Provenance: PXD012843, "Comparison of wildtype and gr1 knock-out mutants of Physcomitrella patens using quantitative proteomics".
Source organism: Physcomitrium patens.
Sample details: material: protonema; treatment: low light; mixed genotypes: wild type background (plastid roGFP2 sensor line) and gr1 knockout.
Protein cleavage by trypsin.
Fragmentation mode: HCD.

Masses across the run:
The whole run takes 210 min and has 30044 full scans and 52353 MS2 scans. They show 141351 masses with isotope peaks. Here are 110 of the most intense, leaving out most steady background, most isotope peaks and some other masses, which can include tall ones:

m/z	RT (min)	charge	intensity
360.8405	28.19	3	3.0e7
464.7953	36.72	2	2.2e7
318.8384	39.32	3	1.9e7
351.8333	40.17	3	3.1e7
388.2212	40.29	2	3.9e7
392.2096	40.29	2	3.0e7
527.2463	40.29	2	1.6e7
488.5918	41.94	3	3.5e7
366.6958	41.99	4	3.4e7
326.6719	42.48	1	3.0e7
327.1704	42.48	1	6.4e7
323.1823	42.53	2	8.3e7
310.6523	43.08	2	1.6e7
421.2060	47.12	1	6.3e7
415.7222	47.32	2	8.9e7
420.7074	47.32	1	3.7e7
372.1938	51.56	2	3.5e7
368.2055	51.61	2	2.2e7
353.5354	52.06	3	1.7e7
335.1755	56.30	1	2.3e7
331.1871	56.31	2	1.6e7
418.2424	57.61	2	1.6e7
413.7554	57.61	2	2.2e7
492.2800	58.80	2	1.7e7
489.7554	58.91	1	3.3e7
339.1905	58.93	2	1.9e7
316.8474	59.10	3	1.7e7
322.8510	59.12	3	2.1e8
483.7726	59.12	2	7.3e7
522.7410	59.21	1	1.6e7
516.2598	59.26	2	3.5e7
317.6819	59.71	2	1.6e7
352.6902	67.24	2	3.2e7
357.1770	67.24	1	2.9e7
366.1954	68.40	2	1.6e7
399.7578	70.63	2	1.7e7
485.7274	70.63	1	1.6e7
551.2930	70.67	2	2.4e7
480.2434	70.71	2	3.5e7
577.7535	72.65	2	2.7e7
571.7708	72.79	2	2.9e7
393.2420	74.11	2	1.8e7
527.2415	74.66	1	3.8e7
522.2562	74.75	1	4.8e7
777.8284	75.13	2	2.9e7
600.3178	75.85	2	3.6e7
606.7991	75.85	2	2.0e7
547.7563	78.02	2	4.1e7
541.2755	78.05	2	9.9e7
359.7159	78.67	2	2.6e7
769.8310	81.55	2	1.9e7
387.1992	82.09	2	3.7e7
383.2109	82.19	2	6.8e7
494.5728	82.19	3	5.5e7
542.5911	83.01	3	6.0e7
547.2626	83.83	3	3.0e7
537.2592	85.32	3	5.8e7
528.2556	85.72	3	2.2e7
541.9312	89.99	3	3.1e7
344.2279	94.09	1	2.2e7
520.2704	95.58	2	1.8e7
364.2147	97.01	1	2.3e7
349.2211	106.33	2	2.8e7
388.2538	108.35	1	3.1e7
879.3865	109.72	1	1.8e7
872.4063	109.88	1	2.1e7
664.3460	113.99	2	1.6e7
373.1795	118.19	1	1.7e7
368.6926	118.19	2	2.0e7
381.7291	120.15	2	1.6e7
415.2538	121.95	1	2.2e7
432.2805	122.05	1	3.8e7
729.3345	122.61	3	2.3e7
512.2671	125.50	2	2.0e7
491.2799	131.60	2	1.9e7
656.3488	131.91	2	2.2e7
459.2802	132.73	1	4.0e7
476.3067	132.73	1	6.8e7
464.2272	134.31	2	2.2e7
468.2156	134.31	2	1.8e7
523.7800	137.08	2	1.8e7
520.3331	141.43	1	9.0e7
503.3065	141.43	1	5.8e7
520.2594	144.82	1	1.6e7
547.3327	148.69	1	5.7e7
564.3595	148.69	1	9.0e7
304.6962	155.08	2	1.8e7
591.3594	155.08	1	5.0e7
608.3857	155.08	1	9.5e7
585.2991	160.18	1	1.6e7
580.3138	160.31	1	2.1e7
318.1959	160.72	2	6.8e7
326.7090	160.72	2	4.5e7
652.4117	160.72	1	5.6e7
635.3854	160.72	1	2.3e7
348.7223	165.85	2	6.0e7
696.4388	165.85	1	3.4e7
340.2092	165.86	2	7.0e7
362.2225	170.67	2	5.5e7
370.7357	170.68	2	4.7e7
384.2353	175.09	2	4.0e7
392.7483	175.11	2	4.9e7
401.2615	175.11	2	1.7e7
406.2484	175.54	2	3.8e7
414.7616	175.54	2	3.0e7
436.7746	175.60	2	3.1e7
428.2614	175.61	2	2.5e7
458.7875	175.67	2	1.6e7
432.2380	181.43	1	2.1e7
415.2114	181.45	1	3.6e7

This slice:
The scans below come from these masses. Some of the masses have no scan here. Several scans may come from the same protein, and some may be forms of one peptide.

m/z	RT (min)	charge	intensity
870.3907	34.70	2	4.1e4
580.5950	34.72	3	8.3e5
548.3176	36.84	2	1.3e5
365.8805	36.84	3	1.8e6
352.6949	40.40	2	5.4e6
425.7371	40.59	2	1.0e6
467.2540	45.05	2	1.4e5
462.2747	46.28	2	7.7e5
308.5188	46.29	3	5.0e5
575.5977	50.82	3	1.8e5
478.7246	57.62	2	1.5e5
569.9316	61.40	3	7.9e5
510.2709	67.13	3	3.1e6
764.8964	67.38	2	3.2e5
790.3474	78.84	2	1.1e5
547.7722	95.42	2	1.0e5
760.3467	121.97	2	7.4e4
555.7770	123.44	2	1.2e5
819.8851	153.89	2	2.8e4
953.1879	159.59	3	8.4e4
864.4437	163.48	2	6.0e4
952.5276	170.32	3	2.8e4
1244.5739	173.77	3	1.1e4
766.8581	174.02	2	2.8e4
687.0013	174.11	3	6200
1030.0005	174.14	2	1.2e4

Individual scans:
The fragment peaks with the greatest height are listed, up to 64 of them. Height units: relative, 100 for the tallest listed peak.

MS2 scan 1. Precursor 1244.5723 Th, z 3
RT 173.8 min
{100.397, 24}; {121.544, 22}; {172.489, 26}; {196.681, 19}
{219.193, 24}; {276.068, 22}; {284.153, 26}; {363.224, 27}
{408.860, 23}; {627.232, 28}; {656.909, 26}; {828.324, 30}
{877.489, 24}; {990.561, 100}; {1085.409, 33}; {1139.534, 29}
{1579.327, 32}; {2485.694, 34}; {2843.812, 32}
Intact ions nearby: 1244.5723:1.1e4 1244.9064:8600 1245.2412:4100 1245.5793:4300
Annotation:
828.324 → y6
1085.409 → y9
877.489 → b8
990.561 → b9
Assignment: SDPIIHTLLPLSPAGEVC(+57.02)DISGNC(+57.02)VDAADDEM(+15.99)FR at M+1 40% / SDPIIHTLLPLSPAGEVC(+57.02)DISGN(+0.98)C(+57.02)VDAADDEM(+15.99)FR 20% / something unlisted 40%

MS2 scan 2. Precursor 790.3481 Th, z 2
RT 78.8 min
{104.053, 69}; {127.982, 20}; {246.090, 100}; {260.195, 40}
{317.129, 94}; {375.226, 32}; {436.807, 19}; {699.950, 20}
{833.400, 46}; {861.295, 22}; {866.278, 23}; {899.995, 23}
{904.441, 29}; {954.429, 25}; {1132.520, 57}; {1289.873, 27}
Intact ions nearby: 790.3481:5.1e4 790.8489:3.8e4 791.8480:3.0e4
Annotation:
260.195 → y2
375.226 → y3
833.400 → y8
904.441 → y9
1132.520 → y11
246.090 → b2
317.129 → b3
104.053 → immonium M
Assignment: MNAMNNASDNAADLK 99%

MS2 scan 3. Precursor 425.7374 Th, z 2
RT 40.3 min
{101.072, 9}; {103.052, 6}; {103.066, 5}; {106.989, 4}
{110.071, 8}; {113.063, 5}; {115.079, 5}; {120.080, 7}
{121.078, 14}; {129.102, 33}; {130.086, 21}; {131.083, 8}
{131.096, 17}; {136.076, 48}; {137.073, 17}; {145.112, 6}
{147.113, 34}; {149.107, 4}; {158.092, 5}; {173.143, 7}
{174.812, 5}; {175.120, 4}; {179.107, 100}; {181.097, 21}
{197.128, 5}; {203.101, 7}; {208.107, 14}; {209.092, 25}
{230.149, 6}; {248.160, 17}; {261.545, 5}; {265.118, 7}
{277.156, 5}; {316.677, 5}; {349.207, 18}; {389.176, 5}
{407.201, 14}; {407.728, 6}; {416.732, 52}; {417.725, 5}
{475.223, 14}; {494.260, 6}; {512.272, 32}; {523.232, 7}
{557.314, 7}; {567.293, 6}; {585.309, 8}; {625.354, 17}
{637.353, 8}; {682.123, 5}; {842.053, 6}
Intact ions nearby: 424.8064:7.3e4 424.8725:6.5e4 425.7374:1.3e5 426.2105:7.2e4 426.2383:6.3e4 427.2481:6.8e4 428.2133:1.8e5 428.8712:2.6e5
Annotation:
147.113 → y1
248.160 → y2
349.207 → y3
512.272 → y4
625.354 → y5
129.102 → y1-H2O
130.086 → y1-NH3
230.149 → y2-H2O
494.260 → y4-H2O
208.107 → b2-H2O
209.092 → b2-NH3
101.072 → a1
416.732 → p-H2O++
203.101 → int. TT
265.118 → int. YT
277.156 → int. IY
136.076 → immonium Y
Assignment: QPIYTTK 95%

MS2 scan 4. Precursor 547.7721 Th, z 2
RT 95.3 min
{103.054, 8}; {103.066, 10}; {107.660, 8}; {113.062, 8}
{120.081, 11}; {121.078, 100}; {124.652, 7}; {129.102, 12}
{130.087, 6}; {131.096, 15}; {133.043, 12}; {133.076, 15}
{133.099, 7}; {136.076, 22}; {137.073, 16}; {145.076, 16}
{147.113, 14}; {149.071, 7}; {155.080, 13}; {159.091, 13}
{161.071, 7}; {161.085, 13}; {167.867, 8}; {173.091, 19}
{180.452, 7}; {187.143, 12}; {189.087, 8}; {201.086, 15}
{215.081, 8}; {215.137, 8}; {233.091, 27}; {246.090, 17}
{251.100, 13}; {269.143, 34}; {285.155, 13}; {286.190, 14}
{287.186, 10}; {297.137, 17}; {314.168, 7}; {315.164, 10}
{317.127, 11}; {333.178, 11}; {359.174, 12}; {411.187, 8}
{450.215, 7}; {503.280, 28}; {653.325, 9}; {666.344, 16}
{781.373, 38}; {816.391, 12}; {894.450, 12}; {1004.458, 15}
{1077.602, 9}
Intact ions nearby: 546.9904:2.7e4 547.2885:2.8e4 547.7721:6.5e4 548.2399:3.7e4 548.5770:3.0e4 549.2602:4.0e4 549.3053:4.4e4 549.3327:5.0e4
Annotation:
147.113 → y1
333.178 → y3
503.280 → y5
666.344 → y6
781.373 → y7
894.450 → y8
201.086 → b2
314.168 → b3
129.102 → y1-H2O
130.087 → y1-NH3
315.164 → y3-H2O
411.187 → b4-H2O
173.091 → a2
136.076 → immonium Y
Assignment: EAIDYGLADK 99%

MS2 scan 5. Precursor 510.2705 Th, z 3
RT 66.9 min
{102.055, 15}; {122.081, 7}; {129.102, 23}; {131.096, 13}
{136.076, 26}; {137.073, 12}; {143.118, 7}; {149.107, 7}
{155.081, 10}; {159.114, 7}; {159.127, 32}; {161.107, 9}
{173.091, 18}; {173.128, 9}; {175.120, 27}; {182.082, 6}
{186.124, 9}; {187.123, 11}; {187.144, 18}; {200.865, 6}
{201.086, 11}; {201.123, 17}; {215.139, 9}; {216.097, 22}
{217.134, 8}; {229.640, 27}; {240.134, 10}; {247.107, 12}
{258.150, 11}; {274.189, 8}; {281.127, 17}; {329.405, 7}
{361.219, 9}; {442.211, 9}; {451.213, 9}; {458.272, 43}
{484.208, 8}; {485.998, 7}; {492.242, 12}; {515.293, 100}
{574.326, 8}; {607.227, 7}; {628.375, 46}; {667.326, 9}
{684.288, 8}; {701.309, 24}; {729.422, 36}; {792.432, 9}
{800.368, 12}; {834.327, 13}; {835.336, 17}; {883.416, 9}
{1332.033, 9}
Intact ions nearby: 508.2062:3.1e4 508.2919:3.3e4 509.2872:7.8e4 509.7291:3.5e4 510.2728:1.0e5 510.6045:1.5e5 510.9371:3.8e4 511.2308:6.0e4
Annotation:
175.120 → y1
274.189 → y2
361.219 → y3
458.272 → y4
229.640 → y4++
515.293 → y5
258.150 → y5++
628.375 → y6
729.422 → y7
201.086 → b2
701.309 → b6
800.368 → b7
451.213 → b8++
684.288 → b6-NH3
883.416 → b8-H2O
442.211 → b8-H2O++
173.091 → a2
155.081 → int. GP
173.128 → int. VT-CO
187.144 → int. TL-CO
201.123 → int. VT
215.139 → int. TL
102.055 → immonium E
Assignment: AEKEENVTLGPSVR 99%

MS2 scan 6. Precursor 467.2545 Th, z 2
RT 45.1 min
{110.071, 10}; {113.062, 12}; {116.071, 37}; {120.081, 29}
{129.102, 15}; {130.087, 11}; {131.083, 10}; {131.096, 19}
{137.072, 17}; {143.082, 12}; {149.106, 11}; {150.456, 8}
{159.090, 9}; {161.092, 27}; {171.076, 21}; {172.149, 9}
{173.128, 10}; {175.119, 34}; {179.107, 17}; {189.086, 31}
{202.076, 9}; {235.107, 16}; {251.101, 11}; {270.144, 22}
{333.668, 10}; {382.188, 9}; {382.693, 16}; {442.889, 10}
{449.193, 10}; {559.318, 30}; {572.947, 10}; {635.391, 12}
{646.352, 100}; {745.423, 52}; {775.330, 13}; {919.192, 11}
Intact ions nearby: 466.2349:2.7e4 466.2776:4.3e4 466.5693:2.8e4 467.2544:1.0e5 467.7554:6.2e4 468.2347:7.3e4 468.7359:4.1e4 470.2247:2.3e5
Annotation:
175.119 → y1
559.318 → y5
646.352 → y6
745.423 → y7
189.086 → b2
171.076 → b2-H2O
270.144 → b3-H2O
161.092 → a2
Assignment: STVSGEVVR 90%

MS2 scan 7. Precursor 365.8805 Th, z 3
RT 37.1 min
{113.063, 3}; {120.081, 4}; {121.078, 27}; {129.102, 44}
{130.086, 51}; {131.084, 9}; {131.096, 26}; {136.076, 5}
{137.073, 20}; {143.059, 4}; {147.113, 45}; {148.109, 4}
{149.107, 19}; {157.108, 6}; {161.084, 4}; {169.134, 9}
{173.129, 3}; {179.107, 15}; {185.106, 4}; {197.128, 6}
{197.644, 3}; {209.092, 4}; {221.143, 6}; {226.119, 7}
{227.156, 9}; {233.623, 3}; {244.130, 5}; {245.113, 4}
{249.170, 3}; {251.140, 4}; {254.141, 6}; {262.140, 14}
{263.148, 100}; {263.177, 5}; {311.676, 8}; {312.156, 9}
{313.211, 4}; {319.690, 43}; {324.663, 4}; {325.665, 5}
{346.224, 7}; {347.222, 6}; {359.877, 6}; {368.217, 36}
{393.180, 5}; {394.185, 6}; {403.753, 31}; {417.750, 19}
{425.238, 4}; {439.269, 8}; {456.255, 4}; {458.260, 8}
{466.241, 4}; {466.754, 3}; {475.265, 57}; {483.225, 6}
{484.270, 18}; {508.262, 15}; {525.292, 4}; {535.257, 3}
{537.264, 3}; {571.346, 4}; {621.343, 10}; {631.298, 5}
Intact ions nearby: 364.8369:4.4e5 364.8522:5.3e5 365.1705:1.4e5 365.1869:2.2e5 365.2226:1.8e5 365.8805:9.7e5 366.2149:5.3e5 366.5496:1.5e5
Annotation:
147.113 → y1
262.140 → y2
458.260 → y4
571.346 → y5
313.211 → b2
157.108 → b2++
525.292 → b4
263.148 → b4++
319.690 → b5++
368.217 → b6++
417.750 → b7++
475.265 → b8++
129.102 → y1-H2O
130.086 → y1-NH3
244.130 → y2-H2O
245.113 → y2-NH3
508.262 → b4-NH3
254.141 → b4-H2O++
621.343 → b5-NH3
466.754 → b8-NH3++
359.877 → p-H2O+++
169.134 → int. PV-CO
197.128 → int. PV
312.156 → int. PVD
425.238 → int. DIPV
Assignment: RRPDIPVDK 99%

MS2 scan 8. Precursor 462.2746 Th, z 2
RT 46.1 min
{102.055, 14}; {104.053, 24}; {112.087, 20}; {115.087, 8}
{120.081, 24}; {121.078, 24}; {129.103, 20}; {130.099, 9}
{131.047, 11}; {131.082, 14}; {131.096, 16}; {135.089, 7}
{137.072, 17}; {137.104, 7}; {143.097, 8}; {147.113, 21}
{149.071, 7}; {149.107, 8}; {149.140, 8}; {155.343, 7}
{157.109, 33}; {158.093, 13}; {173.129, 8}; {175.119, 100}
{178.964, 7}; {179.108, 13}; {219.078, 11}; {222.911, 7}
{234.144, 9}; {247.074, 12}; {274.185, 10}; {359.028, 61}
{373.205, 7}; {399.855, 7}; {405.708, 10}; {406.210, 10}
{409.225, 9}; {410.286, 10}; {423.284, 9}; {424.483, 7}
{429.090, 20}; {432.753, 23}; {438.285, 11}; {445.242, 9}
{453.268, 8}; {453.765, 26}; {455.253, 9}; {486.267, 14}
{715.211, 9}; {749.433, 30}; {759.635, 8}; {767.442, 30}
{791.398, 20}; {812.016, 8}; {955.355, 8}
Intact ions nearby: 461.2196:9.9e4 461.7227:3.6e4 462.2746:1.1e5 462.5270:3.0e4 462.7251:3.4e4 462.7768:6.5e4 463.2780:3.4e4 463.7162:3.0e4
Annotation:
175.119 → y1
486.267 → y4
767.442 → y7
438.285 → b4
749.433 → b7
157.109 → y1-H2O
158.093 → y1-NH3
410.286 → a4
453.268 → p-H2O++
453.765 → p-NH3++
112.087 → immonium R-NH3
Assignment: RPAIPVDR 85% / something unlisted 15%

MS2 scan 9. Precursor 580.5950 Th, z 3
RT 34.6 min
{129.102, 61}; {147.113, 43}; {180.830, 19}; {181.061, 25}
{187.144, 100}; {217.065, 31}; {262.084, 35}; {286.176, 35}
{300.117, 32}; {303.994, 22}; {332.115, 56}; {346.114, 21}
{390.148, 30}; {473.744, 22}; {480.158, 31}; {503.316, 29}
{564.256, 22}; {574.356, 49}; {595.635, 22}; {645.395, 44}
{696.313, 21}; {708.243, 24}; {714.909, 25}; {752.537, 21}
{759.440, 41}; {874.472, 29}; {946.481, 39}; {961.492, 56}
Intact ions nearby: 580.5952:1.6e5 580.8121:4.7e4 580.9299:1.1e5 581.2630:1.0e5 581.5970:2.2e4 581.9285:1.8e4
Annotation:
147.113 → y1
503.316 → y4
574.356 → y5
645.395 → y6
759.440 → y7
874.472 → y8
961.492 → y9
262.084 → b2
480.158 → b4
708.243 → b6
129.102 → y1-H2O
Assignment: M(+15.99)NAM(+15.99)NNASDNAADLKK 99%

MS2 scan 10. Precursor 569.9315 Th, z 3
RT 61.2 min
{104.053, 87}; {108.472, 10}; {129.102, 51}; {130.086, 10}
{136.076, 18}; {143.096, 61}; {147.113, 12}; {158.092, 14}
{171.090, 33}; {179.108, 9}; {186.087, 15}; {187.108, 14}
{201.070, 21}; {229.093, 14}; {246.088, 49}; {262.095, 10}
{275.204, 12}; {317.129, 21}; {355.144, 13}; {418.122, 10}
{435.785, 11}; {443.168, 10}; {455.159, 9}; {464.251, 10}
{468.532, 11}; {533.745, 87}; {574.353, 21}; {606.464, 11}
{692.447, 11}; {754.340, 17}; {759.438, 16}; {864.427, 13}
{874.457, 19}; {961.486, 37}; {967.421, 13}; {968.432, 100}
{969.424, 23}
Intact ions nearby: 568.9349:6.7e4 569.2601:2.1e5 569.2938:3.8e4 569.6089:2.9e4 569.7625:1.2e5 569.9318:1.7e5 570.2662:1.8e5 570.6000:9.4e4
Against scan 9, this peptide measures about 31.99 Da lighter. The peaks in common include that scan's y1, y5, y7, y8 and y9.
Annotation:
147.113 → y1
275.204 → y2
574.353 → y5
759.438 → y7
874.457 → y8
961.486 → y9
246.088 → b2
317.129 → b3
129.102 → y1-H2O
130.086 → y1-NH3
104.053 → immonium M
Assignment: MNAMNNASDNAADLKK 99%

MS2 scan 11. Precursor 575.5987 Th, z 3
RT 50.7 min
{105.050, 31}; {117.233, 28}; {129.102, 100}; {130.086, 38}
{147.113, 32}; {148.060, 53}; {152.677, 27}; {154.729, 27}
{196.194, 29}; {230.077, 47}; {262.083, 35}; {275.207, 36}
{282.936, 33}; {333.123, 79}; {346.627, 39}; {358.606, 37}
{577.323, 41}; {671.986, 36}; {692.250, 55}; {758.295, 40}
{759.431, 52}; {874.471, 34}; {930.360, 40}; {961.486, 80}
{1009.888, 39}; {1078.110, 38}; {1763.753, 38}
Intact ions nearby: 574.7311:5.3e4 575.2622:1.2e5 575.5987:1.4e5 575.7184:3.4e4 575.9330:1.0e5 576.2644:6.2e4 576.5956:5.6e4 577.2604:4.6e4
Annotation:
147.113 → y1
275.207 → y2
759.431 → y7
874.471 → y8
961.486 → y9
262.083 → b2
333.123 → b3
692.250 → b6
129.102 → y1-H2O
130.086 → y1-NH3
Assignment: M(+15.99)NAMNNASDNAADLKK at M+1 99%

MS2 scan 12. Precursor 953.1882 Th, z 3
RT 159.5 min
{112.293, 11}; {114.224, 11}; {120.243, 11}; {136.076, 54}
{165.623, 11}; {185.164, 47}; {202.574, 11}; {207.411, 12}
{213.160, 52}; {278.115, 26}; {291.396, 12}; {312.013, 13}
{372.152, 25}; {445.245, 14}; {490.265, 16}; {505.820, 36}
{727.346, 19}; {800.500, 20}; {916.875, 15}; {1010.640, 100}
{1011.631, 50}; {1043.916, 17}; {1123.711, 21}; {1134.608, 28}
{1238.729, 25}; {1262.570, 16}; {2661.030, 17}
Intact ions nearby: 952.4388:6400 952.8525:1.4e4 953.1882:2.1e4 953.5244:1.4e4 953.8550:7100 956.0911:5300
Annotation:
800.500 → y7
1010.640 → y9
505.820 → y9++
1123.711 → y10
1134.608 → y20++
213.160 → b2
490.265 → b4
185.164 → a2
278.115 → int. YN
372.152 → int. NEQ
136.076 → immonium Y
Assignment: VLYNVNEQISTEDIDIPLTTVRPVK at M+1 90%

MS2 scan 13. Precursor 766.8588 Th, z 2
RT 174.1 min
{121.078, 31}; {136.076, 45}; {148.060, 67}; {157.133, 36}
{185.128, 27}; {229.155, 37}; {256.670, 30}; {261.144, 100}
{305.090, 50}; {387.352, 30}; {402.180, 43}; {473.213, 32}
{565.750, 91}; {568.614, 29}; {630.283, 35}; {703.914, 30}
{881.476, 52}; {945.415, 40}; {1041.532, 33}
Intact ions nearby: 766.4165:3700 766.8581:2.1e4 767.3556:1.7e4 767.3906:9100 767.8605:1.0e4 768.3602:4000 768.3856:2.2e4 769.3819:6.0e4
Annotation:
148.060 → y1
261.144 → y2
402.180 → b3
945.415 → b7
Assignment: C(+57.02)LQLDWENAAALE 90%

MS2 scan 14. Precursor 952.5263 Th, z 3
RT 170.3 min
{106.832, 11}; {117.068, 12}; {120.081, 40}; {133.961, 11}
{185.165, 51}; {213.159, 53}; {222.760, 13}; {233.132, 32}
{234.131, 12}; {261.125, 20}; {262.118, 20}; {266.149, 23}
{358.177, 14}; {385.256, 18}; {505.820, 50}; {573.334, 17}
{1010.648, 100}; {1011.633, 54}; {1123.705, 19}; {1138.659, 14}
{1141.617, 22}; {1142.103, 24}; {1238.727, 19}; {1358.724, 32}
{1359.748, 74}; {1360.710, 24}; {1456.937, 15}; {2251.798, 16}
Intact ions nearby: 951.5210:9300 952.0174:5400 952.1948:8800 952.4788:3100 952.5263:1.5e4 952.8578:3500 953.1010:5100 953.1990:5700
Annotation:
1010.648 → y9
505.820 → y9++
1123.705 → y10
1238.727 → y11
1141.617 → y20++
213.159 → b2
573.334 → b5
185.165 → a2
262.118 → int. FN
120.081 → immonium F
Assignment: VLFNVNEQLTTEDIDIPLTTVRPVK at M+1 55% / something unlisted 45%

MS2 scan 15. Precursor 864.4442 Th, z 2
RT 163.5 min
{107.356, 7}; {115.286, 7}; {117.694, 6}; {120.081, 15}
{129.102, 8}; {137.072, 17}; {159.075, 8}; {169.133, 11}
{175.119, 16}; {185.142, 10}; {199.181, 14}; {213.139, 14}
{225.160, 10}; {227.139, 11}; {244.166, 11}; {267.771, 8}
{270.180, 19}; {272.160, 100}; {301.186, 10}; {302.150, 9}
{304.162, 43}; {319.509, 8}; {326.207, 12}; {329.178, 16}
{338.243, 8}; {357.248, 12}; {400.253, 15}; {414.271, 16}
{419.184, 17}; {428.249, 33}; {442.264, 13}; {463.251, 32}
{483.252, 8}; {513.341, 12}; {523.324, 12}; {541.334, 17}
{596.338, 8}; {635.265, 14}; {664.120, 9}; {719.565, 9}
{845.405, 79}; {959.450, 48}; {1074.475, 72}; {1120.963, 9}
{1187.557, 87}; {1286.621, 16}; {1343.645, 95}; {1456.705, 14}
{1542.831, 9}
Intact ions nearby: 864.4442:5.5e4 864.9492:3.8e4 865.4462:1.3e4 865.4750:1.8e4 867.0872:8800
Annotation:
175.119 → y1
304.162 → y2
419.184 → y3
635.265 → y5
845.405 → y7
959.450 → y8
1074.475 → y9
1187.557 → y10
1286.621 → y11
1343.645 → y12
1456.705 → y13
159.075 → b2
272.160 → b3
442.264 → b5
541.334 → b6
523.324 → b6-H2O
244.166 → a3
414.271 → a5
513.341 → a6
270.180 → int. IGV
Assignment: TGIIGVLDNPLTDDER 99%

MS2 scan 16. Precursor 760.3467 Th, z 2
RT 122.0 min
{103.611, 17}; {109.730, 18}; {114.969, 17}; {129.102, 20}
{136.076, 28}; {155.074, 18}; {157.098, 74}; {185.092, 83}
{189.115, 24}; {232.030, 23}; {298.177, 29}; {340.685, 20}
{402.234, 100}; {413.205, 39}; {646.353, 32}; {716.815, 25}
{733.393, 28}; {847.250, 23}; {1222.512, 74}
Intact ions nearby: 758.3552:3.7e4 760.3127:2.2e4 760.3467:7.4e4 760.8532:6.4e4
Annotation:
402.234 → y4
646.353 → y6
733.393 → y7
1222.512 → y12
185.092 → b2
298.177 → b3
413.205 → b4
129.102 → y1-H2O
157.098 → a2
Assignment: SPLDDGSDSPFPTGK 90%

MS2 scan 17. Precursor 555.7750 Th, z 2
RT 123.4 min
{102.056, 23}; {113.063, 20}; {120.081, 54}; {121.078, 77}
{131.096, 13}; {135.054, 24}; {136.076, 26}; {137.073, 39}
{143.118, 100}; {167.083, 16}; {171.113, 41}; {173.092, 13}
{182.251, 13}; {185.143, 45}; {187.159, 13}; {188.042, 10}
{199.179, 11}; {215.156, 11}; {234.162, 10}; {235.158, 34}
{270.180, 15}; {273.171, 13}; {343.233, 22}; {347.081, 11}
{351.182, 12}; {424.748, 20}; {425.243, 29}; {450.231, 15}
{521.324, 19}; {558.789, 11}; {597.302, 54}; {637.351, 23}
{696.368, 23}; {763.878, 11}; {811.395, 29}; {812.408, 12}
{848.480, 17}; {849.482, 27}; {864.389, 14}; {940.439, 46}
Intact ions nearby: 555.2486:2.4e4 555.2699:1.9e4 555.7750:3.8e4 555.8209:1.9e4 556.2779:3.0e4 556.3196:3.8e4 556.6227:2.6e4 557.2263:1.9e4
Annotation:
450.231 → y4
597.302 → y5
696.368 → y6
811.395 → y7
940.439 → y8
171.113 → b2
143.118 → a2
102.056 → immonium E
120.081 → immonium F
Assignment: GIEDVFTSSR 99%

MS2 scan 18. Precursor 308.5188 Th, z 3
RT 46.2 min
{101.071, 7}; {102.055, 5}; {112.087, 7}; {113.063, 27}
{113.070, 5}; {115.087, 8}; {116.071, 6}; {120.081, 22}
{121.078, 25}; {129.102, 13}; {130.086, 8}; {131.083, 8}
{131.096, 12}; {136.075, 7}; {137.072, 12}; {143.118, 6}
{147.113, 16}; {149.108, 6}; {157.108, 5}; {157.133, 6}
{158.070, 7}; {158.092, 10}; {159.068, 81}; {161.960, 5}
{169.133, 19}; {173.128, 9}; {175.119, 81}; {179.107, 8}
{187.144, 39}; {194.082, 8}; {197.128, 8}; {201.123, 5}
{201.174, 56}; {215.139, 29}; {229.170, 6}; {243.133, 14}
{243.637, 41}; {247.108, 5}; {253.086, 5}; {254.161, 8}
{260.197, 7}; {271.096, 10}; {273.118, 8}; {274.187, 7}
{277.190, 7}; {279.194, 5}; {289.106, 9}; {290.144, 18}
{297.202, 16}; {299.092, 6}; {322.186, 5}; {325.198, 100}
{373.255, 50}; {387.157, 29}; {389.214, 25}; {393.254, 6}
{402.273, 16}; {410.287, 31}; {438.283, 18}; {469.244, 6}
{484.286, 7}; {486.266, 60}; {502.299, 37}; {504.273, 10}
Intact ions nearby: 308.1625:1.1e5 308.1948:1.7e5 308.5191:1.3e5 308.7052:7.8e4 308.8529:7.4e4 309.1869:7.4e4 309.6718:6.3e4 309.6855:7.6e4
Same neutral mass as scan 8, in a different charge state and at about the same time. The peaks in common include scan 8's b4, y1 and y4.
Annotation:
175.119 → y1
290.144 → y2
389.214 → y3
486.266 → y4
243.637 → y4++
254.161 → b2
325.198 → b3
438.283 → b4
157.108 → y1-H2O
158.092 → y1-NH3
273.118 → y2-NH3
469.244 → y4-NH3
297.202 → a3
410.287 → a4
112.087 → immonium R-NH3
Assignment: RPAIPVDR 99%

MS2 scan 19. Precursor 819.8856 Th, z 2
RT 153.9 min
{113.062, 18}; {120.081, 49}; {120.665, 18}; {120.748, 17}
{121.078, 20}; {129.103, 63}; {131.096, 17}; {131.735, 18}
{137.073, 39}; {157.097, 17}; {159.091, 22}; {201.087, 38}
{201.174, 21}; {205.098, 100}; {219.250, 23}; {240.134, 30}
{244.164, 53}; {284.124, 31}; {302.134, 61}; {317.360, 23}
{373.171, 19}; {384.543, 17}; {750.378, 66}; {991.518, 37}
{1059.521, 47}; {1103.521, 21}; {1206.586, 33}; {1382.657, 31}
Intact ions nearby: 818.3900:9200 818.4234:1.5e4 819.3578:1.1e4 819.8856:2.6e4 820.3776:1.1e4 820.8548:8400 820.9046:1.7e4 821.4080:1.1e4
Annotation:
244.164 → y2
1059.521 → y9
1206.586 → y10
201.087 → b2
302.134 → b3
129.103 → y1-H2O
284.124 → b3-H2O
120.081 → immonium F
Assignment: AETMFSELIEEDPK 90%
Likely also present: EKDFEQIADFLER (2+, m/z 820.40): b3 373.171, y6 750.378, y8 991.518, y11 1382.657

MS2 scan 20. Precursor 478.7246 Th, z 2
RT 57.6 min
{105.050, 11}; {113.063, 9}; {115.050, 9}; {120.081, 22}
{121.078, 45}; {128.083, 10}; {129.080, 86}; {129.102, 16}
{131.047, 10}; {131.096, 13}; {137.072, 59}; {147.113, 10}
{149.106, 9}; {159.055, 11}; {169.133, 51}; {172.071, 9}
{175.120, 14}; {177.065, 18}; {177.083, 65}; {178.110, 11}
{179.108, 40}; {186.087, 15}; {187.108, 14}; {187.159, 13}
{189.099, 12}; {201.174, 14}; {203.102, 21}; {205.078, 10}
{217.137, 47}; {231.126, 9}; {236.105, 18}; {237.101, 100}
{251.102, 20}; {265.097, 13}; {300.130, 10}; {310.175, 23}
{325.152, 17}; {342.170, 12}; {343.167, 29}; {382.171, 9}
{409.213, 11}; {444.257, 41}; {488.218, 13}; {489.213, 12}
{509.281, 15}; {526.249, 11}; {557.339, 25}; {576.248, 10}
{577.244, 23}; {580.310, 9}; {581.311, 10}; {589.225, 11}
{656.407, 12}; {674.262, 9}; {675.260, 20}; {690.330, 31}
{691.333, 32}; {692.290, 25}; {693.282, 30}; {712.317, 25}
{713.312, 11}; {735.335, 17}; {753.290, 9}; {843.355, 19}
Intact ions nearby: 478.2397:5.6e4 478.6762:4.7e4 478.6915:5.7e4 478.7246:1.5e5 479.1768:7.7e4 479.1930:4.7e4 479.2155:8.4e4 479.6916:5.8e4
Annotation:
147.113 → y1
310.175 → y2
526.249 → y4
712.317 → y6
843.355 → y7
129.102 → y1-H2O
217.137 → a2
Assignment: IMADTDYK 90%
Likely also present: GGGQVIPTAR (2+, m/z 478.27): b2 115.050, b3 172.071, y1 175.120, b4 300.130, y4 444.257, y5 557.339, y6 656.407

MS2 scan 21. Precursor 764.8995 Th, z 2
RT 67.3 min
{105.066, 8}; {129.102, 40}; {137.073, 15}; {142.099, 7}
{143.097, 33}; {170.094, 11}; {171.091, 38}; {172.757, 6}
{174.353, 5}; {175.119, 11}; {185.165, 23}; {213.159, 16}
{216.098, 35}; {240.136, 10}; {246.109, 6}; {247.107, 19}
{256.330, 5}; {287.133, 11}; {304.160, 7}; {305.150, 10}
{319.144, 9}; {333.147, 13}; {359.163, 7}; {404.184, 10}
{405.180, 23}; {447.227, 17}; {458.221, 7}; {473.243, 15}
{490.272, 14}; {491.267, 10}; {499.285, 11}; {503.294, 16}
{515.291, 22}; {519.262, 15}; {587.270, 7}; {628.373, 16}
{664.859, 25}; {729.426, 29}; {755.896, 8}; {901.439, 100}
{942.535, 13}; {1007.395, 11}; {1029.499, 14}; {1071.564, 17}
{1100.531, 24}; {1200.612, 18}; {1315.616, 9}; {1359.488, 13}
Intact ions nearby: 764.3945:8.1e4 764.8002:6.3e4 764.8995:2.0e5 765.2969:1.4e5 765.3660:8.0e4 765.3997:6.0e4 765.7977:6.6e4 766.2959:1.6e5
Same neutral mass as scan 5, in a different charge state and at about the same time. Recurring here: that scan's y1, y5, y6 and y7.
Annotation:
175.119 → y1
515.291 → y5
628.373 → y6
729.426 → y7
942.535 → y9
1071.564 → y10
1200.612 → y11
664.859 → y12++
458.221 → b4
587.270 → b5
901.439 → b8
755.896 → p-H2O++
Assignment: AEKEENVTLGPSVR 99%
Likely also present: VLSQAQPEGDGATVR (2+, m/z 764.39): b2 213.159, b5 499.285, y5 503.294, y11 1100.531, y13 1315.616

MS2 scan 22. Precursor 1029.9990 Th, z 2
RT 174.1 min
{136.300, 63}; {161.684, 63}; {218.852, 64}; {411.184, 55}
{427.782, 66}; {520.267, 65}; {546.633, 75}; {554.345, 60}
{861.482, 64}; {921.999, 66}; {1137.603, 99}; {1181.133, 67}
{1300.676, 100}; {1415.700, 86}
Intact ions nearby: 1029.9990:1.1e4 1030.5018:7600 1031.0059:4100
Annotation:
520.267 → y6
861.482 → y9
1137.603 → y11
1300.676 → y12
1415.700 → y13
411.184 → b4-H2O
Assignment: ELDANTDYYIDLLASGTGK 90%

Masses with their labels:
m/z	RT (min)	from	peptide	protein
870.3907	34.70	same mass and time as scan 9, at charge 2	M(+15.99)NAM(+15.99)NNASDNAADLKK	F-ATPase gamma subunit (A0A2K1KM32)
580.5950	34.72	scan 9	M(+15.99)NAM(+15.99)NNASDNAADLKK	F-ATPase gamma subunit (A0A2K1KM32)
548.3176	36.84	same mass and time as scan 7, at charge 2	RRPDIPVDK	F-ATPase gamma subunit (A0A2K1KM32)
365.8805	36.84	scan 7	RRPDIPVDK	F-ATPase gamma subunit (A0A2K1KM32)
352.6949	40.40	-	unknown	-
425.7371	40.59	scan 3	QPIYTTK	GSTF3
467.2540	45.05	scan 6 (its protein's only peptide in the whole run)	STVSGEVVR	Uncharacterized protein (A0A2K1KAB1) (rests on one peptide)
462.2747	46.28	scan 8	RPAIPVDR	a variant or close relative of F-ATPase gamma subunit (A0A2K1KM32)
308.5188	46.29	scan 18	RPAIPVDR	a variant or close relative of F-ATPase gamma subunit (A0A2K1KM32)
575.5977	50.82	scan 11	M(+15.99)NAMNNASDNAADLKK at M+1	F-ATPase gamma subunit (A0A2K1KM32)
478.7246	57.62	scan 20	IMADTDYK	L-lactate dehydrogenase (A0A2K1INA9)
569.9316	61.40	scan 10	MNAMNNASDNAADLKK	F-ATPase gamma subunit (A0A2K1KM32)
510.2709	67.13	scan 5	AEKEENVTLGPSVR	40S ribosomal protein S14 (A9TNC8)
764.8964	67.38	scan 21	AEKEENVTLGPSVR	40S ribosomal protein S14 (A9TNC8)
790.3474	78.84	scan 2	MNAMNNASDNAADLK	F-ATPase gamma subunit (A0A2K1KM32)
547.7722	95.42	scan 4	EAIDYGLADK	ATP-dependent Clp protease proteolytic subunit (A0A2K1J942)
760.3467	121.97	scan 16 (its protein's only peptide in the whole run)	SPLDDGSDSPFPTGK	Uncharacterized protein (A0A2K1K050) (rests on one peptide)
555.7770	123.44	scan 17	GIEDVFTSSR	Small ribosomal subunit protein uS5 (A9TNL0)
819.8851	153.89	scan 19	AETMFSELIEEDPK	Uncharacterized protein (A0A2K1L0J5)
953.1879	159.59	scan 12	VLYNVNEQISTEDIDIPLTTVRPVK at M+1	a variant or close relative of F-ATPase gamma subunit (A0A2K1KM32)
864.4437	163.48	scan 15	TGIIGVLDNPLTDDER	L-lactate dehydrogenase (A0A2K1INA9)
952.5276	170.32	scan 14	VLFNVNEQLTTEDIDIPLTTVRPVK at M+1 (uncertain)	a variant or close relative of F-ATPase gamma subunit (A0A2K1KM32), if the peptide is right
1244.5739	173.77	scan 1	SDPIIHTLLPLSPAGEVC(+57.02)DISGNC(+57.02)VDAADDEM(+15.99)FR at M+1 (only a guess)	F-ATPase gamma subunit (A0A2K1KM32), if the peptide is right
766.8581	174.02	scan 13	C(+57.02)LQLDWENAAALE	GSTF3
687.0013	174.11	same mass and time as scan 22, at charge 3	ELDANTDYYIDLLASGTGK	ATP-dependent Clp protease proteolytic subunit (A0A2K1J942)
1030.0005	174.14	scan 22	ELDANTDYYIDLLASGTGK	ATP-dependent Clp protease proteolytic subunit (A0A2K1J942)

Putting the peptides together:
- Scans 2, 7, 8, 9, 10, 11, 12 and 18: 5 peptides of F-ATPase gamma subunit (LOC112281398, A0A2K1KM32) or of its close relatives. Scans 1 and 14 may belong here too.
- Scans 3 and 13: 2 peptides of glutathione transferase (GSTF3, A9RSP0). These scans cover residues 45-51 and 210-222 of its 222 residues.
- Scans 4 and 22: 2 peptides of ATP-dependent Clp protease proteolytic subunit (LOC112293549, A0A2K1J942). These scans cover residues 305-323 and 342-351 of its 393 residues.
- Scans 15 and 20: 2 peptides of L-lactate dehydrogenase (LOC112275383, A0A2K1INA9). These scans cover residues 160-167 and 381-396 of its 416 residues.